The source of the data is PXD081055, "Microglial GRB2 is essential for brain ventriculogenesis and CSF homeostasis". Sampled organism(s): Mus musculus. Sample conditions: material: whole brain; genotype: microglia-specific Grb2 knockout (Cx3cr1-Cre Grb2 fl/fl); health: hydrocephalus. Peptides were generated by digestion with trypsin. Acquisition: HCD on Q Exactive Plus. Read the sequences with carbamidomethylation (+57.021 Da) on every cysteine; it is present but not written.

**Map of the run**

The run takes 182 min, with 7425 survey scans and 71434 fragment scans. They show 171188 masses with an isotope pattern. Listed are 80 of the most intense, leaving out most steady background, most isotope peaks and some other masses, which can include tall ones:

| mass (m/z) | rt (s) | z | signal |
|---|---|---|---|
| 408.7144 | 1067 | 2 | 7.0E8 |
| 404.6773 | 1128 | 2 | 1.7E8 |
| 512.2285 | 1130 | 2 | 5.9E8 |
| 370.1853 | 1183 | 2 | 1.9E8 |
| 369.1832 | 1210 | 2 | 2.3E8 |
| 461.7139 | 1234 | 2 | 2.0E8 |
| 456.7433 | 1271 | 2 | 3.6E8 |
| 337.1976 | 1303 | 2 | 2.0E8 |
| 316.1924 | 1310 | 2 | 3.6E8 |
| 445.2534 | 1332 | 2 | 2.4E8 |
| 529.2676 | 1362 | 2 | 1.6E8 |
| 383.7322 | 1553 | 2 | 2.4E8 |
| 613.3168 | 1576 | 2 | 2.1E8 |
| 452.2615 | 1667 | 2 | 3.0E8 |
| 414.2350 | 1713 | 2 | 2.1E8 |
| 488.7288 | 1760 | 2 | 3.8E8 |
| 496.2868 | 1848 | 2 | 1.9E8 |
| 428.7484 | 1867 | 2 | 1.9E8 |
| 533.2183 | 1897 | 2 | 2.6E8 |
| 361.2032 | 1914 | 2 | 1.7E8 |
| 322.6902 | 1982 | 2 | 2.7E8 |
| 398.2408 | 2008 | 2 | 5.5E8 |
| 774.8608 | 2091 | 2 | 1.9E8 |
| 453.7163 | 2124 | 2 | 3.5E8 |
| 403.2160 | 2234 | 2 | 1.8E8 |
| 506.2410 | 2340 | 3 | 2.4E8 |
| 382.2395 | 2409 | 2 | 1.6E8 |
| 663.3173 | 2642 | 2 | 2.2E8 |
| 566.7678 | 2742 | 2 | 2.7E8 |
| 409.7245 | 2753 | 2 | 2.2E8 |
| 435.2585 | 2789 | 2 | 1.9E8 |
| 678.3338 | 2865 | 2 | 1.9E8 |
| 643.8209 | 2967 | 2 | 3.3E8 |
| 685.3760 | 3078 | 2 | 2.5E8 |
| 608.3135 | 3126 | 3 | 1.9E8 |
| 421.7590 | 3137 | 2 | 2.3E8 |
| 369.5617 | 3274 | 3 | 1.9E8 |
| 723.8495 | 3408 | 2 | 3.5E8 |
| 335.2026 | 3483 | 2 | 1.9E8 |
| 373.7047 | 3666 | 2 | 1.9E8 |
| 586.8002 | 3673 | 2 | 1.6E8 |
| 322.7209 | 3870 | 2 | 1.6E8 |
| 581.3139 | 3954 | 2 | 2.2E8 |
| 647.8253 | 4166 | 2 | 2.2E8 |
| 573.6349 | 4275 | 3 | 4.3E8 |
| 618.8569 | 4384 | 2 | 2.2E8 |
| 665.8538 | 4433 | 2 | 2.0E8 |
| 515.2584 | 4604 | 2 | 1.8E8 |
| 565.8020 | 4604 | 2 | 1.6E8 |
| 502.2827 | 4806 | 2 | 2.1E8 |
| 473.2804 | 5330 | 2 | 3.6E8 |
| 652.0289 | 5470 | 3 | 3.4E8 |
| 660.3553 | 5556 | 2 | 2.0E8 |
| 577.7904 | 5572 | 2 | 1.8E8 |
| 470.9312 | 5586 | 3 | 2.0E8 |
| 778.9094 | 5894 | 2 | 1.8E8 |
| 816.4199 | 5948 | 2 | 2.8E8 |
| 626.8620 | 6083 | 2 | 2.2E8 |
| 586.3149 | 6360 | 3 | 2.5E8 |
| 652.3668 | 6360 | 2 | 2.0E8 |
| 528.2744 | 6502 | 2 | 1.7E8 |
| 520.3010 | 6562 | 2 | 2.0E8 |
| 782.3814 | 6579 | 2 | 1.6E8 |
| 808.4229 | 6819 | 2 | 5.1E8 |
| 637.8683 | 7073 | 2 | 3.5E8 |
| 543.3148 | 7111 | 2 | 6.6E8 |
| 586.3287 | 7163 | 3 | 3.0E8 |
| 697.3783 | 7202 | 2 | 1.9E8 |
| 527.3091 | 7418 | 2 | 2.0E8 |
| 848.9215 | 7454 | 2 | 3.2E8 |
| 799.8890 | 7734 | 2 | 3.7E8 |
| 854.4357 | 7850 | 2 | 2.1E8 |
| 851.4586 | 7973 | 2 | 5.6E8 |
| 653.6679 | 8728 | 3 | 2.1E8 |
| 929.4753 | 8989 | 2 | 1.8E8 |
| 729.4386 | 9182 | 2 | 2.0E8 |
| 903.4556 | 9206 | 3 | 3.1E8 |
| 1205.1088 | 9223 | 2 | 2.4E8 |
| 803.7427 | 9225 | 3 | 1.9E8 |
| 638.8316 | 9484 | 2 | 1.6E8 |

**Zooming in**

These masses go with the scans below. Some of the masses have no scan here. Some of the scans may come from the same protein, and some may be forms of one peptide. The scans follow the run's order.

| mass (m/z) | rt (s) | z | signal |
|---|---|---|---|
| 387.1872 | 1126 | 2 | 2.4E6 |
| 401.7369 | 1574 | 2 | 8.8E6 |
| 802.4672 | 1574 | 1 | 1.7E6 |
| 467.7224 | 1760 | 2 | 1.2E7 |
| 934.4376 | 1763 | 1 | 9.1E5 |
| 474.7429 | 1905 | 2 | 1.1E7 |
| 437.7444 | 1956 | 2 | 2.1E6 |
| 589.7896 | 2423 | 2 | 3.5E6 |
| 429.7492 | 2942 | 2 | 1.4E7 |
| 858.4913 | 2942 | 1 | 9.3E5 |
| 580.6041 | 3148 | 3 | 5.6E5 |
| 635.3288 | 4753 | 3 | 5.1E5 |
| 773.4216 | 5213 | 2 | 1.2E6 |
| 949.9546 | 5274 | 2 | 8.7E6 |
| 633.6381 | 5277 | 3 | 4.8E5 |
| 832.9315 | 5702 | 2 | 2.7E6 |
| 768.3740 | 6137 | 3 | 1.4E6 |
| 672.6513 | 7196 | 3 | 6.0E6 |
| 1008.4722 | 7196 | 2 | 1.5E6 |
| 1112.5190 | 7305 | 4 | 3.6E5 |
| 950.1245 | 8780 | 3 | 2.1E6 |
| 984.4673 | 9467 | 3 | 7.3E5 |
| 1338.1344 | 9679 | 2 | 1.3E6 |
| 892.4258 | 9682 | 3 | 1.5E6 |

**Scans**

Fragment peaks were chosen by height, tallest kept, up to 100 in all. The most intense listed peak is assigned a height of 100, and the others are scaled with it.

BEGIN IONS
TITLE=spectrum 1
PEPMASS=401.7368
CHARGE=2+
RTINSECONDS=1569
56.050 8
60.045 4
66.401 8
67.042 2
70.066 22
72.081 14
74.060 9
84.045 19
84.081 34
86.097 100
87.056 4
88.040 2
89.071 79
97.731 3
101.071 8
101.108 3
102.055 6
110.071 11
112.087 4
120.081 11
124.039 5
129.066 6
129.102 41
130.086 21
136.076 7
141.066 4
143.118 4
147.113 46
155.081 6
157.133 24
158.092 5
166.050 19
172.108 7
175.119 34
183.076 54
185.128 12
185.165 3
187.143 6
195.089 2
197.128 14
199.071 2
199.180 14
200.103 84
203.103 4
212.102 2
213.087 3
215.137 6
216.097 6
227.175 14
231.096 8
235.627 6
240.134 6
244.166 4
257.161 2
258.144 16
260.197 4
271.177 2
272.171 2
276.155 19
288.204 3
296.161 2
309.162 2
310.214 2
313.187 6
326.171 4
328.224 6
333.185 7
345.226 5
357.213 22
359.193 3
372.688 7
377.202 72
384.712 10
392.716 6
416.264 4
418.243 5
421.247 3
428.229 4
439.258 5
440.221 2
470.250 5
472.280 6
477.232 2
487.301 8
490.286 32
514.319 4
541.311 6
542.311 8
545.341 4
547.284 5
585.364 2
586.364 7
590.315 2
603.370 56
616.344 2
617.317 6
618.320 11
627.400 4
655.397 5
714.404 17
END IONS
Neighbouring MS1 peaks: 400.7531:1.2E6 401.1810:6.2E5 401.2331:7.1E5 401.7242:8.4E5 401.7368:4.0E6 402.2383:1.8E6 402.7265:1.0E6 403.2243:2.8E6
Peak identities:
  147.113 y1
  276.155 y2
  377.202 y3
  490.286 y4
  603.370 y5
  200.103 b2
  313.187 b3
  129.102 y1-H2O
  130.086 y1-NH3
  258.144 y2-H2O
  359.193 y3-H2O
  472.280 y4-H2O
  585.364 y5-H2O
  714.404 y6-NH3
  357.213 y6-H2O++
  183.076 b2-NH3
  296.161 b3-NH3
  172.108 a2
  187.143 internal IT-CO
  197.128 internal IT-H2O
  199.180 internal II-CO
  203.103 internal TE-CO
  213.087 internal TE-H2O
  215.137 internal IT
  227.175 internal II
  231.096 internal TE
  310.214 internal IIT-H2O
  328.224 internal IIT
  74.060 immonium T
  84.045 immonium E-H2O
  84.081 immonium K-NH3
  86.097 immonium L/I
  101.071 immonium Q
  101.108 immonium K
  102.055 immonium E
ID: AQIITEK, 99%

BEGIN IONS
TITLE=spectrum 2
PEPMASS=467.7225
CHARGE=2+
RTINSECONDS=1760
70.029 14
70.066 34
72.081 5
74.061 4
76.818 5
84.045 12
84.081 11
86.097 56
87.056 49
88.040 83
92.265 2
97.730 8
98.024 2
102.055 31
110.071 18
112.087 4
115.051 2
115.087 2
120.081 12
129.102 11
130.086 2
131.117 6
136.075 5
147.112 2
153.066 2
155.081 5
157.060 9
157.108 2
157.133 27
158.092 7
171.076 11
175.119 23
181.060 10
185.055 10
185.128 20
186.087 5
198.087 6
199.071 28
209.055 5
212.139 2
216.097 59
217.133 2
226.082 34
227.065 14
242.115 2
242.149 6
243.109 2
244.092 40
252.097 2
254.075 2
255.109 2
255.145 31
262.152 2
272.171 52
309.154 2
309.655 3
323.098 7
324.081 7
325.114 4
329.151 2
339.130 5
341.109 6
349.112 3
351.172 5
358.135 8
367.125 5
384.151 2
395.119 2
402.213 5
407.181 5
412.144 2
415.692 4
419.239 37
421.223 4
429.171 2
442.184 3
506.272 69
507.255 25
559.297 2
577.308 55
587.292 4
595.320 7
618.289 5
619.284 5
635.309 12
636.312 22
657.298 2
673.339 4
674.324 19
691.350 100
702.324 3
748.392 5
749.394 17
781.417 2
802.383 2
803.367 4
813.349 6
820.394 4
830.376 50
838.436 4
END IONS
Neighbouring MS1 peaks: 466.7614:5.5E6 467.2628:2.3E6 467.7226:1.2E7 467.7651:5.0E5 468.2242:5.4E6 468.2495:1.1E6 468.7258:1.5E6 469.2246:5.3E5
Peak identities:
  175.119 y1
  272.171 y2
  419.239 y3
  506.272 y4
  577.308 y5
  691.350 y6
  820.394 y7
  244.092 b2
  358.135 b3
  429.171 b4
  157.108 y1-H2O
  158.092 y1-NH3
  255.145 y2-NH3
  402.213 y3-NH3
  559.297 y5-H2O
  673.339 y6-H2O
  674.324 y6-NH3
  802.383 y7-H2O
  803.367 y7-NH3
  226.082 b2-H2O
  227.065 b2-NH3
  341.109 b3-NH3
  412.144 b4-NH3
  87.056 a1
  216.097 a2
  186.087 internal NA
  70.066 immonium P
  84.045 immonium E-H2O
  102.055 immonium E
  112.087 immonium R-NH3
  120.081 immonium F
ID: NENASFPR, 99%

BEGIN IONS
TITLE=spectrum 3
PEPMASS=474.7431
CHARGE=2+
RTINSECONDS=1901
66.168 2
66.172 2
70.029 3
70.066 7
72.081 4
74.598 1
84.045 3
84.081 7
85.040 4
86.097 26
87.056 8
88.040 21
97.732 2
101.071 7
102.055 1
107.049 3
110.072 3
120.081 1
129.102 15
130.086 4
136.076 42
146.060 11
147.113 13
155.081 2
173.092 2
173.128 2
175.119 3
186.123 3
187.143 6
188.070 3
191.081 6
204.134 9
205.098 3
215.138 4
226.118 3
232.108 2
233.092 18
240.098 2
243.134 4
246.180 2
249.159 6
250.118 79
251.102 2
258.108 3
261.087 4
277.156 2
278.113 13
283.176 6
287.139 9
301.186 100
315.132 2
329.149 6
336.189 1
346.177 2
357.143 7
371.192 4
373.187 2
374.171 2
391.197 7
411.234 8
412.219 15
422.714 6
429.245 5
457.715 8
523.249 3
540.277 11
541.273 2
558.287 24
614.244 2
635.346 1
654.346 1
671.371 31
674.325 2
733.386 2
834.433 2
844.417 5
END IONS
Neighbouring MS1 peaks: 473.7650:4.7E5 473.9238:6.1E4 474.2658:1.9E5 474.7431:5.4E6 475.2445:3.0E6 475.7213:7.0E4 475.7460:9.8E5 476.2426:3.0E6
Peak identities:
  147.113 y1
  204.134 y2
  301.186 y3
  429.245 y4
  558.287 y5
  671.371 y6
  336.189 y6++
  834.433 y7
  278.113 b2
  391.197 b3
  129.102 y1-H2O
  130.086 y1-NH3
  186.123 y2-H2O
  283.176 y3-H2O
  411.234 y4-H2O
  412.219 y4-NH3
  540.277 y5-H2O
  654.346 y6-NH3
  261.087 b2-NH3
  373.187 b3-H2O
  374.171 b3-NH3
  87.056 a1
  250.118 a2
  155.081 internal PG
  215.138 internal LE-CO
  226.118 internal QP
  240.098 internal EQ-H2O
  243.134 internal LE
  249.159 internal YL-CO
  258.108 internal EQ
  277.156 internal YL
  371.192 internal LEQ
  70.066 immonium P
  84.045 immonium E-H2O
  84.081 immonium K-NH3
  86.097 immonium L/I
  101.071 immonium Q
  102.055 immonium E
  136.076 immonium Y
ID: NYLEQPGK, 99%

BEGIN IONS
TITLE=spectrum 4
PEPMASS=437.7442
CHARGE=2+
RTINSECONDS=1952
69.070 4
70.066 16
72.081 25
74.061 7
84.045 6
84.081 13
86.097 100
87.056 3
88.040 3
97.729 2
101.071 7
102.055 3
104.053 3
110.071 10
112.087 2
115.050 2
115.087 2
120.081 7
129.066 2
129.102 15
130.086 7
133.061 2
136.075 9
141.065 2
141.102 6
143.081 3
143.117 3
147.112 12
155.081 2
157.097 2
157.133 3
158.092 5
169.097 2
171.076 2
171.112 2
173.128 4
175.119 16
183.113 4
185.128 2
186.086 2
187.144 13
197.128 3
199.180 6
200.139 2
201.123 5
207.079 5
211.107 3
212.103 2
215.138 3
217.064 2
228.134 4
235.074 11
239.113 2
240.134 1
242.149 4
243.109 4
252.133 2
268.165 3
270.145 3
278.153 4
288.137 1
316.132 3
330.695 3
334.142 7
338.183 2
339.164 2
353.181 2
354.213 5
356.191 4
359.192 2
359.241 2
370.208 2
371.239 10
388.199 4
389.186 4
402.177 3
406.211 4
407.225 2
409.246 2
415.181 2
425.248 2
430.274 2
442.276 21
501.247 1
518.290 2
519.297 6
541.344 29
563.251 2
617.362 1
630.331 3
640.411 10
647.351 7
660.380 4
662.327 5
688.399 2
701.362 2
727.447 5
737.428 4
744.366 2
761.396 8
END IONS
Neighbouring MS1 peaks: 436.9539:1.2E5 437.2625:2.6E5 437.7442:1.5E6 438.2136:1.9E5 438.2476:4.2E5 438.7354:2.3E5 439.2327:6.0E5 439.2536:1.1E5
Peak identities:
  175.119 y1
  371.239 y3
  442.276 y4
  541.344 y5
  640.411 y6
  727.447 y7
  235.074 b2
  334.142 b3
  158.092 y1-NH3
  354.213 y3-NH3
  425.248 y4-NH3
  171.076 b2-CH4SO
  217.064 b2-H2O
  270.145 b3-CH4SO
  316.132 b3-H2O
  207.079 a2
  268.165 internal VAP
  70.066 immonium P
  72.081 immonium V
  104.053 immonium M
  112.087 immonium R-NH3
ID: M(+15.99)SVVAPVR, 98%
Probable second peptide in the scan: INQIQMK, 2+, precursor 437.74. Ions: y1 147.112, b2 228.134, y2 278.153, b3 356.191, y3 406.211, y4 519.297, y5 647.351, y6 761.396

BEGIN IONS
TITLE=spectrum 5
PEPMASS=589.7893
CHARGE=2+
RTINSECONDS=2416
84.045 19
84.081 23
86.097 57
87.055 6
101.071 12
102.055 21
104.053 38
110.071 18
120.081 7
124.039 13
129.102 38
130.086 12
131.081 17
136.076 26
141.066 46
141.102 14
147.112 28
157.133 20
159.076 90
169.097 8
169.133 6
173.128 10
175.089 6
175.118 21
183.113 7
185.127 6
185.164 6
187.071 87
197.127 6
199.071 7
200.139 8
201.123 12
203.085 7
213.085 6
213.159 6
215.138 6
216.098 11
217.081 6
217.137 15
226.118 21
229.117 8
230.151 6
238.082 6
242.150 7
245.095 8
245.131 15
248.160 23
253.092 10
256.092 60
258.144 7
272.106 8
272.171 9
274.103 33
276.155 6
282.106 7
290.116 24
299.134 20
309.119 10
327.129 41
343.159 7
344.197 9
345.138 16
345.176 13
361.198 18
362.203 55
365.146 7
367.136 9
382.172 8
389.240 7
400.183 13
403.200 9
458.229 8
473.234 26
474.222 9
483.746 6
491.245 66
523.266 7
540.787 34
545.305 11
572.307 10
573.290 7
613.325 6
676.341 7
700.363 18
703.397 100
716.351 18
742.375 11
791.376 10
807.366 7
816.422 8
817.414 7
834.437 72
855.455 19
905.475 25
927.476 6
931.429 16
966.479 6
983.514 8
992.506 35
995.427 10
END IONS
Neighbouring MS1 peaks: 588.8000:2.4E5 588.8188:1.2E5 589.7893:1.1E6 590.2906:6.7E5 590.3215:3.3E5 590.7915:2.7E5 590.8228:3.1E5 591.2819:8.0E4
Peak identities:
  147.112 y1
  248.160 y2
  362.203 y3
  491.245 y4
  703.397 y6
  834.437 y7
  905.475 y8
  992.506 y9
  187.071 b2
  274.103 b3
  345.138 b4
  129.102 y1-H2O
  130.086 y1-NH3
  230.151 y2-H2O
  345.176 y3-NH3
  473.234 y4-H2O
  474.222 y4-NH3
  572.307 y5-H2O
  573.290 y5-NH3
  816.422 y7-H2O
  817.414 y7-NH3
  256.092 b3-H2O
  327.129 b4-H2O
  159.076 a2
  175.089 internal AM-CO
  185.164 internal LV-CO
  199.071 internal ES-H2O
  201.123 internal VE-CO
  203.085 internal AM
  213.159 internal LV
  216.098 internal NT
  217.081 internal ES
  217.137 internal ML-CO
  229.117 internal VE
  245.131 internal ML
  272.106 internal SAM-H2O
  290.116 internal SAM
  343.159 internal VEN
  344.197 internal MLV
  403.200 internal SAML
  84.045 immonium E-H2O
  84.081 immonium K-NH3
  86.097 immonium L/I
  87.055 immonium N
  102.055 immonium E
  104.053 immonium M
ID: GESAMLVENTK, 99%
Probable second peptide in the scan: VPQIEVETHK, 2+, precursor 590.32. Ions: b2 197.127, y5 613.325, y6 742.375, y7 855.455, y8 983.514

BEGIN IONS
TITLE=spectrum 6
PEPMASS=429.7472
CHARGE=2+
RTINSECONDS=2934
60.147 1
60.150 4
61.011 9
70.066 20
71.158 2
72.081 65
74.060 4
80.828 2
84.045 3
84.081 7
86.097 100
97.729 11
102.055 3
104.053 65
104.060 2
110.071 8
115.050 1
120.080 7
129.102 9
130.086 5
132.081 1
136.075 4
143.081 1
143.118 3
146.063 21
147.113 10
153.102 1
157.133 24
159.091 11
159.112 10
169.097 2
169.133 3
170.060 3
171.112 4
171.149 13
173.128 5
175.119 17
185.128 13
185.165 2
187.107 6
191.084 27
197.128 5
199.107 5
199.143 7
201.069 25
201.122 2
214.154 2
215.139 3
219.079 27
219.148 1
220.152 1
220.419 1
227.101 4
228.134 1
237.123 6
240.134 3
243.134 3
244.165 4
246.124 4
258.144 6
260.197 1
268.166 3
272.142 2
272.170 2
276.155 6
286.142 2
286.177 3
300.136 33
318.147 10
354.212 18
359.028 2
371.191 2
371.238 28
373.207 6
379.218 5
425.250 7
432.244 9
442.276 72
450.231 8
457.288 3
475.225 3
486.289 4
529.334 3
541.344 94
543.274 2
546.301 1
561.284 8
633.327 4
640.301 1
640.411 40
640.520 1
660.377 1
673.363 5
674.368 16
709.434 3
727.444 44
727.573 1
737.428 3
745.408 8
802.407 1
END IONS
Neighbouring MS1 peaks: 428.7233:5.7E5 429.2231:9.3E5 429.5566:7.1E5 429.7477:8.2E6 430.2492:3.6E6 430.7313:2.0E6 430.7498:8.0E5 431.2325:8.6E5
Compared with scan 4, this peptide measures about 15.99 Da lighter. Shared peaks include scan 4's y1, y3, y4, y5, y6 and y7. Moved by the same mass: scan 4's b2 to 219.079, b3 to 318.147.
Peak identities:
  175.119 y1
  371.238 y3
  442.276 y4
  541.344 y5
  640.411 y6
  727.444 y7
  219.079 b2
  318.147 b3
  354.212 y3-NH3
  425.250 y4-NH3
  709.434 y7-H2O
  201.069 b2-H2O
  300.136 b3-H2O
  191.084 a2
  143.118 internal VA-CO
  159.112 internal SV-CO
  169.097 internal AP
  169.133 internal PV-CO
  171.112 internal VA
  171.149 internal VV-CO
  187.107 internal SV
  197.128 internal PV
  199.143 internal VV
  268.166 internal VAP
  286.177 internal SVV
  70.066 immonium P
  72.081 immonium V
  104.053 immonium M
ID: MSVVAPVR, 99%

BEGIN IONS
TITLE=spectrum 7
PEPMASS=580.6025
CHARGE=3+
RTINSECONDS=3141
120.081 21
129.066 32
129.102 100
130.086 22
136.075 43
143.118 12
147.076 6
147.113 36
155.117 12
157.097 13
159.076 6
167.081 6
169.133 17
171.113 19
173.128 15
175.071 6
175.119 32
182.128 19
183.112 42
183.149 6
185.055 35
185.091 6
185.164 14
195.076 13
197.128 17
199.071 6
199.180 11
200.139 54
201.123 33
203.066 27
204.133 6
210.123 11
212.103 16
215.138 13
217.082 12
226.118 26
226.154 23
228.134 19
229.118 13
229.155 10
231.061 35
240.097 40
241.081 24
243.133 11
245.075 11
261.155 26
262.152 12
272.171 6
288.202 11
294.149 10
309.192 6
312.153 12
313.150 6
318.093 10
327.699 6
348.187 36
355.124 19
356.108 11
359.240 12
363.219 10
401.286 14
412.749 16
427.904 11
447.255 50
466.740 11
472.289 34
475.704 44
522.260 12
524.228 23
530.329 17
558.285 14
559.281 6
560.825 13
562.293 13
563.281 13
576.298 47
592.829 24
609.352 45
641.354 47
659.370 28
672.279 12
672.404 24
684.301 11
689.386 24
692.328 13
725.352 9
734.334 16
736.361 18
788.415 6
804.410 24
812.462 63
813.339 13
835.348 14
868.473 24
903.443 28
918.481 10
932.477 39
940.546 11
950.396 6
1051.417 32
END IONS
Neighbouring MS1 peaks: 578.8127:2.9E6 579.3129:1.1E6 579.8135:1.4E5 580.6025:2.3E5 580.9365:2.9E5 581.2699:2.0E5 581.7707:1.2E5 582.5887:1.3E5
Peak identities:
  147.113 y1
  261.155 y2
  348.187 y3
  447.255 y4
  576.298 y5
  689.386 y6
  804.410 y7
  231.061 b2
  318.093 b3
  672.279 b6
  835.348 b7
  1051.417 b9
  129.102 y1-H2O
  130.086 y1-NH3
  558.285 y5-H2O
  203.066 a2
  734.334 internal PKEYTD
  136.075 immonium Y
ID: DDSPKEYTDLEVSNK, 99%

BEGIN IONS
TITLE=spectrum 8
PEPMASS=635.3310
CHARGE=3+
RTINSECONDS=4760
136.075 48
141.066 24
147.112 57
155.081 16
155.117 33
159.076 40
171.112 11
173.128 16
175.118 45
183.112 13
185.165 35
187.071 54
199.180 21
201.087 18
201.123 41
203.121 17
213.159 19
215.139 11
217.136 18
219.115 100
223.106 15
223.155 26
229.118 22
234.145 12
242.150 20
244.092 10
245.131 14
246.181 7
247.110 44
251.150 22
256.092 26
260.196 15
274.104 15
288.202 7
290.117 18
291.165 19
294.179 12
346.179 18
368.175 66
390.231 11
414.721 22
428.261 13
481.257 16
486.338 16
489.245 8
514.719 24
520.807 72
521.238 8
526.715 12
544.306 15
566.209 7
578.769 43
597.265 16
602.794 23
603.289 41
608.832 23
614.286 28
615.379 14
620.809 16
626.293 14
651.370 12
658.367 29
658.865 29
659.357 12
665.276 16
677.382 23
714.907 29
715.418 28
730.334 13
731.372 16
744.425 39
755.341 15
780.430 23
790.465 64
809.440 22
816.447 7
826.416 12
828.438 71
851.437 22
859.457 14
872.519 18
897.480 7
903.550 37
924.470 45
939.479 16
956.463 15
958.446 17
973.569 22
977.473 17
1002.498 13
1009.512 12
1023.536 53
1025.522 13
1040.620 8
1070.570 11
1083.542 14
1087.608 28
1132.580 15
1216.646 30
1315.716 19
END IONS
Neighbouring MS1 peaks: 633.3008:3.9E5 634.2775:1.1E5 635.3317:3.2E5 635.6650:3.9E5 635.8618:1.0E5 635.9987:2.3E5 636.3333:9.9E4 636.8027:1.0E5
Compared with scan 5, this peptide measures about 725.41 Da heavier. Recurring here: that scan's b2 and b3. Shifted by that mass: scan 5's y1 to 872.519 (y7 here), y2 to 973.569 (y8 here), y3 to 1087.608 (y9 here), y4 to 1216.646 (y10 here).
Peak identities:
  175.118 y1
  486.338 y4
  615.379 y5
  744.425 y6
  872.519 y7
  973.569 y8
  1087.608 y9
  544.306 y9++
  1216.646 y10
  608.832 y10++
  1315.716 y11
  658.367 y11++
  714.907 y12++
  780.430 y13++
  859.457 y15++
  187.071 b2
  274.104 b3
  1070.570 y9-NH3
  256.092 b3-H2O
  159.076 a2
  290.117 internal SAM
  658.865 y11++ 13C
ID: GESAMLVENTKEEVIVR, 99%

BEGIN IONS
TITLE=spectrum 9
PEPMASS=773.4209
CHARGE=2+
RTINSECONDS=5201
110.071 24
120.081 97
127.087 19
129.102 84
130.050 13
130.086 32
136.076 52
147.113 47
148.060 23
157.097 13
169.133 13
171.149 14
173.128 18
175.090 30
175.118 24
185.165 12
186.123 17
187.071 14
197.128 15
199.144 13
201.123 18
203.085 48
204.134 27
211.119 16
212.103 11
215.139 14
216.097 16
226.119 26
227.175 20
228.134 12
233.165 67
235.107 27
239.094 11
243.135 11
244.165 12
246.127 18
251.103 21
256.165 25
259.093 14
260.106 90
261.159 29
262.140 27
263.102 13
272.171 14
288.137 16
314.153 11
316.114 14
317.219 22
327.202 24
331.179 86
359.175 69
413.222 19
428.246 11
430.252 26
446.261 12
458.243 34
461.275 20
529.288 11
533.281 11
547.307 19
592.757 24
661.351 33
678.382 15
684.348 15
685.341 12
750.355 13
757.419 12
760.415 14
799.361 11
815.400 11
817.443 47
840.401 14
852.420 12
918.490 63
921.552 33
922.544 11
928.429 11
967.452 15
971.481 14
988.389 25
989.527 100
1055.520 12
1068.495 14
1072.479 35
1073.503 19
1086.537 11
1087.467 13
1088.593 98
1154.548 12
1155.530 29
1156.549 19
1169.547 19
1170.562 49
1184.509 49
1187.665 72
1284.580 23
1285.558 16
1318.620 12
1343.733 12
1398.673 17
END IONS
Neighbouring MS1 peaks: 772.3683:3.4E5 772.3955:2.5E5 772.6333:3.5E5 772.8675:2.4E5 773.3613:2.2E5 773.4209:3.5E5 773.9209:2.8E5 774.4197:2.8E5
Peak identities:
  147.113 y1
  204.134 y2
  317.219 y3
  446.261 y4
  547.307 y5
  661.351 y6
  760.415 y7
  817.443 y8
  918.490 y9
  989.527 y10
  1088.593 y11
  1187.665 y12
  203.085 b2
  260.106 b3
  359.175 b4
  458.243 b5
  129.102 y1-H2O
  130.086 y1-NH3
  186.123 y2-H2O
  428.246 y4-H2O
  175.090 a2
  331.179 a4
  256.165 internal GVV
  288.137 internal MGV
ID: AMGVVVATGVNTEIGK, 99%

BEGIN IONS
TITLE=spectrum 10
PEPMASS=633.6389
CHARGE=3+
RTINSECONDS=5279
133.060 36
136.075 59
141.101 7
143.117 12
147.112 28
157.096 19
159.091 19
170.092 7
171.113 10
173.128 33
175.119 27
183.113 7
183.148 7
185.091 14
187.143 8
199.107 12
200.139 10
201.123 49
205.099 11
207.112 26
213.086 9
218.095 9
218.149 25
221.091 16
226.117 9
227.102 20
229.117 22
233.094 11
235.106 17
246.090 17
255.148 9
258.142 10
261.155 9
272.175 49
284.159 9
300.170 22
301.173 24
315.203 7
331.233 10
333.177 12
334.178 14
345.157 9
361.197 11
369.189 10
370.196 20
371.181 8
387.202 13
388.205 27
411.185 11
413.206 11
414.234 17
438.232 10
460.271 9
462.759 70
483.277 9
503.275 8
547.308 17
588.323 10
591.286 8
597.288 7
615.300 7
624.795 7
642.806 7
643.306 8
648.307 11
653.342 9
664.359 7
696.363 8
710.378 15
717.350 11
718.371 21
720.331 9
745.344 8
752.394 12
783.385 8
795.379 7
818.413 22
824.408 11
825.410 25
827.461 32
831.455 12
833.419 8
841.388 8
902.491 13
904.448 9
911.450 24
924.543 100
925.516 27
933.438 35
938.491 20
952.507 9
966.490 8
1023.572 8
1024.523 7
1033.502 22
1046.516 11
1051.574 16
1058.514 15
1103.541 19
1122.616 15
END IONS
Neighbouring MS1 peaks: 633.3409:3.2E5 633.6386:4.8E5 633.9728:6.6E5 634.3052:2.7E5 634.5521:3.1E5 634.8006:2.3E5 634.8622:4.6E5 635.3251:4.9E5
Peak identities:
  147.112 y1
  218.149 y2
  331.233 y3
  460.271 y4
  547.308 y5
  710.378 y6
  824.408 y7
  911.450 y8
  1058.514 y9
  642.806 y11++
  201.123 b2
  615.300 b6
  841.388 b8
  200.139 y2-H2O
  183.113 b2-H2O
  284.159 b3-H2O
  413.206 b4-H2O
  597.288 b6-H2O
  173.128 a2
  411.185 internal EPSP
  136.075 immonium Y
  643.306 y11++ 13C
ID: LSTEPSPEFSNYSEIAK, 99%

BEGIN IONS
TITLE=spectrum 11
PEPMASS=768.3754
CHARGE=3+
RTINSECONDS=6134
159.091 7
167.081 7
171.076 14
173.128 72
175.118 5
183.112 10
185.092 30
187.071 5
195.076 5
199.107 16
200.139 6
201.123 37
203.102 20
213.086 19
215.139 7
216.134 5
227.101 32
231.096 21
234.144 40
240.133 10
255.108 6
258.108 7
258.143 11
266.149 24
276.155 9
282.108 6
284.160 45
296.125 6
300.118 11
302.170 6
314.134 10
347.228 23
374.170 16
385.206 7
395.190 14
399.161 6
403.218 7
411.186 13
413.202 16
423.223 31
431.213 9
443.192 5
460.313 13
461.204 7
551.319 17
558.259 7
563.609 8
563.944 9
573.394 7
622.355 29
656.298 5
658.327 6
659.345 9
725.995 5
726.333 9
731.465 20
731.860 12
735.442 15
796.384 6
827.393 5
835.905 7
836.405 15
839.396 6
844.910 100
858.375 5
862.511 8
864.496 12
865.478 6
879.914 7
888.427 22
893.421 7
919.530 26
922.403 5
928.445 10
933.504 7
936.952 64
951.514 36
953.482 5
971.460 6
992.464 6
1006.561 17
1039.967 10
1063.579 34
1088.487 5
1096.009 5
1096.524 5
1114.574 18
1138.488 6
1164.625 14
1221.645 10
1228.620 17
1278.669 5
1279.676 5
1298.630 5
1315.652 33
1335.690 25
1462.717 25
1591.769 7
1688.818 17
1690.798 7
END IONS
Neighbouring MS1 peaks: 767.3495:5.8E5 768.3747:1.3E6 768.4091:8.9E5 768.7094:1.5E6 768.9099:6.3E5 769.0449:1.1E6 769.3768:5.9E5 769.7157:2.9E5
Against scan 10, this peptide measures about 404.21 Da heavier. Shared peaks include that scan's b2. Moved by the same mass: that scan's y1 to 551.319 (y4 here), y2 to 622.355 (y5 here), y3 to 735.442 (y6 here), y5 to 951.514 (y8 here), y6 to 1114.574 (y9 here).
Peak identities:
  276.155 y2
  423.223 y3
  551.319 y4
  622.355 y5
  735.442 y6
  951.514 y8
  1114.574 y9
  1228.620 y10
  1315.652 y11
  658.327 y11++
  1462.717 y12
  731.860 y12++
  1591.769 y13
  796.384 y13++
  1688.818 y14
  844.910 y14++
  888.427 y15++
  936.952 y16++
  201.123 b2
  302.170 b3
  431.213 b4
  258.143 y2-H2O
  933.504 y8-H2O
  1298.630 y11-NH3
  835.905 y14-H2O++
  836.405 y14-NH3++
  879.914 y15-NH3++
  928.445 y16-NH3++
  992.464 y17-H2O++
  183.112 b2-H2O
  284.160 b3-H2O
  413.202 b4-H2O
  173.128 a2
  403.218 a4
  167.081 internal PS-H2O
  185.092 internal PS
  199.107 internal EP-CO
  200.139 internal AK
  203.102 internal TE-CO
  213.086 internal TE-H2O
  227.101 internal EP
  231.096 internal TE
  296.125 internal EPS-H2O
  314.134 internal EPS
  374.170 internal PEF
  411.186 internal EPSP
  461.204 internal SPEF
  558.259 internal PSPEF
ID: LSTEPSPEFSNYSEIAKFEK, 99%

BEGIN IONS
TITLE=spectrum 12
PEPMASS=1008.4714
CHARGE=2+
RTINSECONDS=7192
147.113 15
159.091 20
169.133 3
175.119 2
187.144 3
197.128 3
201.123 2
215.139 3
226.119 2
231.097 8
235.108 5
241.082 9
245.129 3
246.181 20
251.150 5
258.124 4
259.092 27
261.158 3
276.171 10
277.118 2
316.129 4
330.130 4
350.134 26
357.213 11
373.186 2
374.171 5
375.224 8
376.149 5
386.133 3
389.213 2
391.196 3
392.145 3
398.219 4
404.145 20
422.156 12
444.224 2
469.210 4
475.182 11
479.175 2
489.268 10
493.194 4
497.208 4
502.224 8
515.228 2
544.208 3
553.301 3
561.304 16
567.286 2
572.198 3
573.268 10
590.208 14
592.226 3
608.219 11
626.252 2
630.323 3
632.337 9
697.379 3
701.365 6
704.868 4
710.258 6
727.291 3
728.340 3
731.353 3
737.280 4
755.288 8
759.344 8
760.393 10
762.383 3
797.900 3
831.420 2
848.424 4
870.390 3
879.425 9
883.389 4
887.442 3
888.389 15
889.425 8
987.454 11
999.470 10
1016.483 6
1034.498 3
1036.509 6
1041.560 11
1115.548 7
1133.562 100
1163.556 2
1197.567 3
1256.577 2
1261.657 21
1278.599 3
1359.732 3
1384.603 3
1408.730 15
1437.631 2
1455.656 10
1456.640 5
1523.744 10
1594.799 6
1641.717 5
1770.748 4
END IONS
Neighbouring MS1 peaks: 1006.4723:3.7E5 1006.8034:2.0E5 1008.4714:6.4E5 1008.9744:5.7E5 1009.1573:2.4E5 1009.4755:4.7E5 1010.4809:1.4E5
Peak identities:
  147.113 y1
  246.181 y2
  375.224 y3
  561.304 y4
  632.337 y5
  760.393 y6
  1036.509 y8
  1133.562 y9
  567.286 y9++
  1261.657 y10
  1408.730 y11
  704.868 y11++
  1523.744 y12
  762.383 y12++
  1594.799 y13
  797.900 y13++
  879.425 y14++
  259.092 b2
  422.156 b3
  493.194 b4
  608.219 b5
  755.288 b6
  883.389 b7
  1384.603 b11
  1455.656 b12
  1641.717 b13
  1770.748 b14
  357.213 y3-H2O
  1115.548 y9-H2O
  241.082 b2-H2O
  404.145 b3-H2O
  475.182 b4-H2O
  590.208 b5-H2O
  737.280 b6-H2O
  1437.631 b12-H2O
  231.097 a2
  727.291 a6
  999.470 p-H2O++
  235.108 internal YA
  245.129 internal PF
  258.124 internal AW
  276.171 internal FK
  277.118 internal FE
  316.129 internal WE
  350.134 internal YAD
  374.171 internal PFE
  391.196 internal DFK
  479.175 internal EYAD
  515.228 internal EQAW
  573.268 internal PFEQA
  759.344 internal PFEQAW
  159.091 immonium W
ID: EEYADFKPFEQAWEVK, 99%

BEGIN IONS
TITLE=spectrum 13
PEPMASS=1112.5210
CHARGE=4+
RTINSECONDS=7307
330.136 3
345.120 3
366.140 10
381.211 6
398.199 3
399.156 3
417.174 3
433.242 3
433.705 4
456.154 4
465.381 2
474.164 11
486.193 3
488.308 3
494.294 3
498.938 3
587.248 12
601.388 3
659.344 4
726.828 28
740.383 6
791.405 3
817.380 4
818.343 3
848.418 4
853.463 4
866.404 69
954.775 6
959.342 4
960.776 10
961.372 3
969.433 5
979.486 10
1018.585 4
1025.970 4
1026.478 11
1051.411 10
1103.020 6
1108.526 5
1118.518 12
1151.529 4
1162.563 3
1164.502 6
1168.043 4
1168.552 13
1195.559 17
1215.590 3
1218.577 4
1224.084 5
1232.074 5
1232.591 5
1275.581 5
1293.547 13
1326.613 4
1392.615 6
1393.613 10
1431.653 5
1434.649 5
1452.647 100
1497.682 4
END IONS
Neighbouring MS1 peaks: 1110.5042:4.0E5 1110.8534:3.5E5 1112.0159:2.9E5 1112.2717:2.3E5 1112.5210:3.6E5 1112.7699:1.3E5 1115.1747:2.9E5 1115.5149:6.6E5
Peak identities:
  381.211 y3
  494.294 y4
  866.404 y7
  433.705 y7++
  979.486 y8
  1108.526 y9
  1195.559 y10
  1452.647 y12
  726.828 y12++
  1051.411 b9
  1164.502 b10
  1293.547 b11
  1392.615 b12
  969.433 b17++
  1025.970 b18++
  1118.518 b20++
  1168.043 b21++
  1232.074 b22++
  1275.581 b23++
  1431.653 b27-NH3++
  345.120 internal PCS
  474.164 internal PCSE
  587.248 internal PCSEL
  1026.478 b18++ 13C
  1168.552 b21++ 13C
  1393.613 b12 13C
ID: DDSPKEYTDLEVSNKSEIANVQSGANSLPCSELPCDLSFK with an M+3 precursor, 85%

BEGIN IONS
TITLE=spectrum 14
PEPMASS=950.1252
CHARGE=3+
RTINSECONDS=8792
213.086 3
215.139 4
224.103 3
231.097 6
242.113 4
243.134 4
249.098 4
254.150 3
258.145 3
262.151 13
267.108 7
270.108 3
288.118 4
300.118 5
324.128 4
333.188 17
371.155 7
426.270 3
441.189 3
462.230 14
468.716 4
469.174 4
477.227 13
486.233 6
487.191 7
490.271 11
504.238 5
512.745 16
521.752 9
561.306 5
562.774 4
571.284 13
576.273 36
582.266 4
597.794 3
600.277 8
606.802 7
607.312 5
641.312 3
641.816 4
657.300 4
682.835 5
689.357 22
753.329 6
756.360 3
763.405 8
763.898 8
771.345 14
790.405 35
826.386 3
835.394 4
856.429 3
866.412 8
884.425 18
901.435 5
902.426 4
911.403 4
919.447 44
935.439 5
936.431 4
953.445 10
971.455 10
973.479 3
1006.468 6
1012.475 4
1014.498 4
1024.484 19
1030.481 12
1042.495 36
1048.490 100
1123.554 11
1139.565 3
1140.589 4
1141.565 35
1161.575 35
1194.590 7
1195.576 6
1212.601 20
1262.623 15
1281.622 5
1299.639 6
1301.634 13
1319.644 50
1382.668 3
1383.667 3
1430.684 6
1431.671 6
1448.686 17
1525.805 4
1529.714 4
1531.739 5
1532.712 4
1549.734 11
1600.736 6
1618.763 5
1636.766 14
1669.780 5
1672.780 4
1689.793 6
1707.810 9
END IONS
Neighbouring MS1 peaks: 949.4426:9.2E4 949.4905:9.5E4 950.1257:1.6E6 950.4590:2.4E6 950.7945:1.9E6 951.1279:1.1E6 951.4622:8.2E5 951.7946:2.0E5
Peak identities:
  262.151 y2
  333.188 y3
  462.230 y4
  576.273 y5
  689.357 y6
  790.405 y7
  919.447 y8
  1048.490 y9
  1161.575 y10
  1262.623 y11
  1319.644 y12
  1448.686 y13
  1549.734 y14
  1636.766 y15
  1707.810 y16
  267.108 b2
  324.128 b3
  487.191 b4
  600.277 b5
  657.300 b6
  771.345 b7
  884.425 b8
  971.455 b9
  486.233 b9++
  1042.495 b10
  521.752 b10++
  1141.565 b11
  571.284 b11++
  1212.601 b12
  606.802 b12++
  1299.639 b13
  1529.714 b15
  901.435 y8-H2O
  902.426 y8-NH3
  1030.481 y9-H2O
  1301.634 y12-H2O
  1430.684 y13-H2O
  1431.671 y13-NH3
  1532.712 y14-NH3
  1618.763 y15-H2O
  1689.793 y16-H2O
  249.098 b2-H2O
  582.266 b5-H2O
  753.329 b7-H2O
  866.412 b8-H2O
  953.445 b9-H2O
  477.227 b9-H2O++
  1024.484 b10-H2O
  512.745 b10-H2O++
  1123.554 b11-H2O
  562.774 b11-NH3++
  1194.590 b12-H2O
  1195.576 b12-NH3
  597.794 b12-H2O++
  1281.622 b13-H2O
  641.312 b13-H2O++
  1382.668 b14-H2O
  756.360 b15-H2O++
  1669.780 b17-H2O
  835.394 b17-H2O++
  856.429 a8
  1014.498 a10
  213.086 internal TE-H2O
  215.139 internal TI
  231.097 internal TE
  243.134 internal IE
  258.145 internal SAV
  270.108 internal TEG-H2O
  288.118 internal TEG
  641.816 b13-H2O++ 13C
  1383.667 b14-H2O 13C
ID: EHGYLGNLSAVASTEGTIEETLNEASR, 99%

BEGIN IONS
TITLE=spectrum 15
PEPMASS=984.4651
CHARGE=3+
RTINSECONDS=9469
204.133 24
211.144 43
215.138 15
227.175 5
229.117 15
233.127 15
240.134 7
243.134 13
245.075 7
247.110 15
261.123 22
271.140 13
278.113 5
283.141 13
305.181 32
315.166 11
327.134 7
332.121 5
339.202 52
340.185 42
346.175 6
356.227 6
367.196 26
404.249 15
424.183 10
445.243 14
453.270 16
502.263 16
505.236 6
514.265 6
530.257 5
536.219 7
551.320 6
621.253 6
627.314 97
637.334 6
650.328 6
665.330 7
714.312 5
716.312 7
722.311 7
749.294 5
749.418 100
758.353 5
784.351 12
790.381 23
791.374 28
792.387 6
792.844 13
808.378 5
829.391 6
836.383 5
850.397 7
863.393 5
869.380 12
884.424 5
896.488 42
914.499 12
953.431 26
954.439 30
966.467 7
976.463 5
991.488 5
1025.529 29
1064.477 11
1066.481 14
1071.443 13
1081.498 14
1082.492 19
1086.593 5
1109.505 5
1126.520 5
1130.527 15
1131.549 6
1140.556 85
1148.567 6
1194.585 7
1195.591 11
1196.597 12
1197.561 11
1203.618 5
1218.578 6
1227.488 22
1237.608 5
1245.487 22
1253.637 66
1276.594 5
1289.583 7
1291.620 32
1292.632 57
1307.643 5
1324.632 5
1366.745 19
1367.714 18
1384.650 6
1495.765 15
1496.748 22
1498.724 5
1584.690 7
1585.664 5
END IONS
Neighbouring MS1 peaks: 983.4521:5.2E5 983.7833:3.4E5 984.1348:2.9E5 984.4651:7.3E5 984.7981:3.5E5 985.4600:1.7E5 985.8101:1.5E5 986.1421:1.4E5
Peak identities:
  305.181 y3
  404.249 y4
  551.320 y5
  749.418 y7
  896.488 y8
  1025.529 y9
  1140.556 y10
  1253.637 y11
  627.314 y11++
  1366.745 y12
  1495.765 y13
  621.253 b5
  722.311 b6
  869.380 b7
  1071.443 b9
  536.219 b9++
  1245.487 b11
  1584.690 b14
  792.844 b14++
  1227.488 b11-H2O
  954.439 b17-H2O++
  211.144 internal PI
  215.138 internal IE-CO
  227.175 internal II
  229.117 internal ID
  243.134 internal IE
  245.075 internal DE
  340.185 internal PIE
  346.175 internal FPT
  445.243 internal PTFV
  453.270 internal PIEI
ID: M(+15.99)KESETFSDSSPIEIIDEFPTFVSAK with an M+1 precursor, 99%

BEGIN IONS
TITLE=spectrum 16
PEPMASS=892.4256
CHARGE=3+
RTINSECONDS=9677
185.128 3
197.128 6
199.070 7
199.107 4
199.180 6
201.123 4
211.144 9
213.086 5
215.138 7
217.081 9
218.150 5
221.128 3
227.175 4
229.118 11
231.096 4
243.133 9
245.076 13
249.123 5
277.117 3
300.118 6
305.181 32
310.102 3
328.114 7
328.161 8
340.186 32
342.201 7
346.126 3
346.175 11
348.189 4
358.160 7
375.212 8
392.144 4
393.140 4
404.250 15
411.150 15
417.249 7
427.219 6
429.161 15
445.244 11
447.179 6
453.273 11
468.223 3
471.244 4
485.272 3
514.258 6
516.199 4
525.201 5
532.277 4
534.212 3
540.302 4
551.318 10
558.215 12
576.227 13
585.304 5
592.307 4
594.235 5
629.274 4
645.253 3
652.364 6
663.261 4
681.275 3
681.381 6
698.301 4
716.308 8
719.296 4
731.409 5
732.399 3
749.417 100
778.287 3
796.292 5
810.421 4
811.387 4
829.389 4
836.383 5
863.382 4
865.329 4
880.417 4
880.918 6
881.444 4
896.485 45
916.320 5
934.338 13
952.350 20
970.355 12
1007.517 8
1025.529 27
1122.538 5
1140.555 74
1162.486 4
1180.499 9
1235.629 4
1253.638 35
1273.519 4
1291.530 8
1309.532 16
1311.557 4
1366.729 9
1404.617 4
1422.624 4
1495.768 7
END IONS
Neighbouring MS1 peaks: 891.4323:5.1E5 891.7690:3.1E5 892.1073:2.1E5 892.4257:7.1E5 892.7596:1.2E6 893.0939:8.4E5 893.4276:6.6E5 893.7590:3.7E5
Peak identities:
  218.150 y2
  305.181 y3
  404.250 y4
  551.318 y5
  652.364 y6
  749.417 y7
  375.212 y7++
  896.485 y8
  1025.529 y9
  1140.555 y10
  1253.638 y11
  1366.729 y12
  1495.768 y13
  217.081 b2
  346.126 b3
  594.235 b5
  681.275 b6
  796.292 b7
  970.355 b9
  1180.499 b11
  1309.532 b12
  1422.624 b13
  201.123 y2-NH3
  731.409 y7-H2O
  1007.517 y9-H2O
  1122.538 y10-H2O
  1235.629 y11-H2O
  199.070 b2-H2O
  328.114 b3-H2O
  429.161 b4-H2O
  576.227 b5-H2O
  663.261 b6-H2O
  778.287 b7-H2O
  952.350 b9-H2O
  1162.486 b11-H2O
  1291.530 b12-H2O
  1404.617 b13-H2O
  199.107 internal PT
  199.180 internal II-CO
  211.144 internal PI
  213.086 internal ET-H2O
  215.138 internal IE-CO
  221.128 internal TF-CO
  227.175 internal II
  229.118 internal ID
  231.096 internal ET
  243.133 internal IE
  245.076 internal DE
  249.123 internal TF
  277.117 internal EF
  340.186 internal PIE
  342.201 internal IID
  346.175 internal FPT
  348.189 internal TFV
  358.160 internal IDE
  392.144 internal DEF
  427.219 internal SPIE
  445.244 internal PTFV
  453.273 internal PIEI
  471.244 internal EIID
  532.277 internal PTFVS
  681.381 internal PIEIID
ID: ESETFSDSSPIEIIDEFPTFVSAK, 99%

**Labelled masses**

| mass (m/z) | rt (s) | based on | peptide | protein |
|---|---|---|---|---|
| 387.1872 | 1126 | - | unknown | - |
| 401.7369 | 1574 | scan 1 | AQIITEK | Rtn4 |
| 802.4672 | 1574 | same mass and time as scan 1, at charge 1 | AQIITEK | Rtn4 |
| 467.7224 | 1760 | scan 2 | NENASFPR | Rtn4 |
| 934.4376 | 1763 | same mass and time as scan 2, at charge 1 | NENASFPR | Rtn4 |
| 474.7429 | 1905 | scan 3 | NYLEQPGK | Atp2a2 |
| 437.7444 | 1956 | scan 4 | M(+15.99)SVVAPVR | Rtn4 |
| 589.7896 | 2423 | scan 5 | GESAMLVENTK | Rtn4 |
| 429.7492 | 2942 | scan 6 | MSVVAPVR | Rtn4 |
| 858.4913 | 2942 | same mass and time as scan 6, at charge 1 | MSVVAPVR | Rtn4 |
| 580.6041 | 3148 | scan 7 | DDSPKEYTDLEVSNK | Rtn4 |
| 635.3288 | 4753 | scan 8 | GESAMLVENTKEEVIVR | Rtn4 |
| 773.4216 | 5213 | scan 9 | AMGVVVATGVNTEIGK | Atp2a2 |
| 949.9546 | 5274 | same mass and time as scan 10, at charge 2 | LSTEPSPEFSNYSEIAK | Rtn4 |
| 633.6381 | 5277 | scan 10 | LSTEPSPEFSNYSEIAK | Rtn4 |
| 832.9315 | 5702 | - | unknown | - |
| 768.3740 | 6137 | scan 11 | LSTEPSPEFSNYSEIAKFEK | Rtn4 |
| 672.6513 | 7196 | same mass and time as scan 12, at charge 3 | EEYADFKPFEQAWEVK | Rtn4 |
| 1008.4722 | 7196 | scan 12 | EEYADFKPFEQAWEVK | Rtn4 |
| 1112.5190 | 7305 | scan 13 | DDSPKEYTDLEVSNKSEIANVQSGANSLPCSELPCDLSFK with an M+3 precursor | Rtn4 |
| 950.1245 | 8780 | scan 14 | EHGYLGNLSAVASTEGTIEETLNEASR | Rtn4 |
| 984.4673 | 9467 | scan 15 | M(+15.99)KESETFSDSSPIEIIDEFPTFVSAK with an M+1 precursor | Rtn4 |
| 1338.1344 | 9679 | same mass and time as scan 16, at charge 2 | ESETFSDSSPIEIIDEFPTFVSAK | Rtn4 |
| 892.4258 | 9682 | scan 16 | ESETFSDSSPIEIIDEFPTFVSAK | Rtn4 |

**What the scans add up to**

- Scans 1, 2, 4, 5, 6, 7, 8, 10, 11, 12, 13, 14, 15 and 16: 13 peptides of Reticulon-4 (Rtn4, Q99P72). These scans cover residues 232-258, 294-310, 357-380, 422-429, 481-487, 685-704 and 829-894 of its 1162 residues.
- Scans 3 and 9: 2 peptides of Sarcoplasmic/endoplasmic reticulum calcium ATPase 2 (Atp2a2, O55143). These scans cover residues 219-234 and 989-996 of its 1044 residues.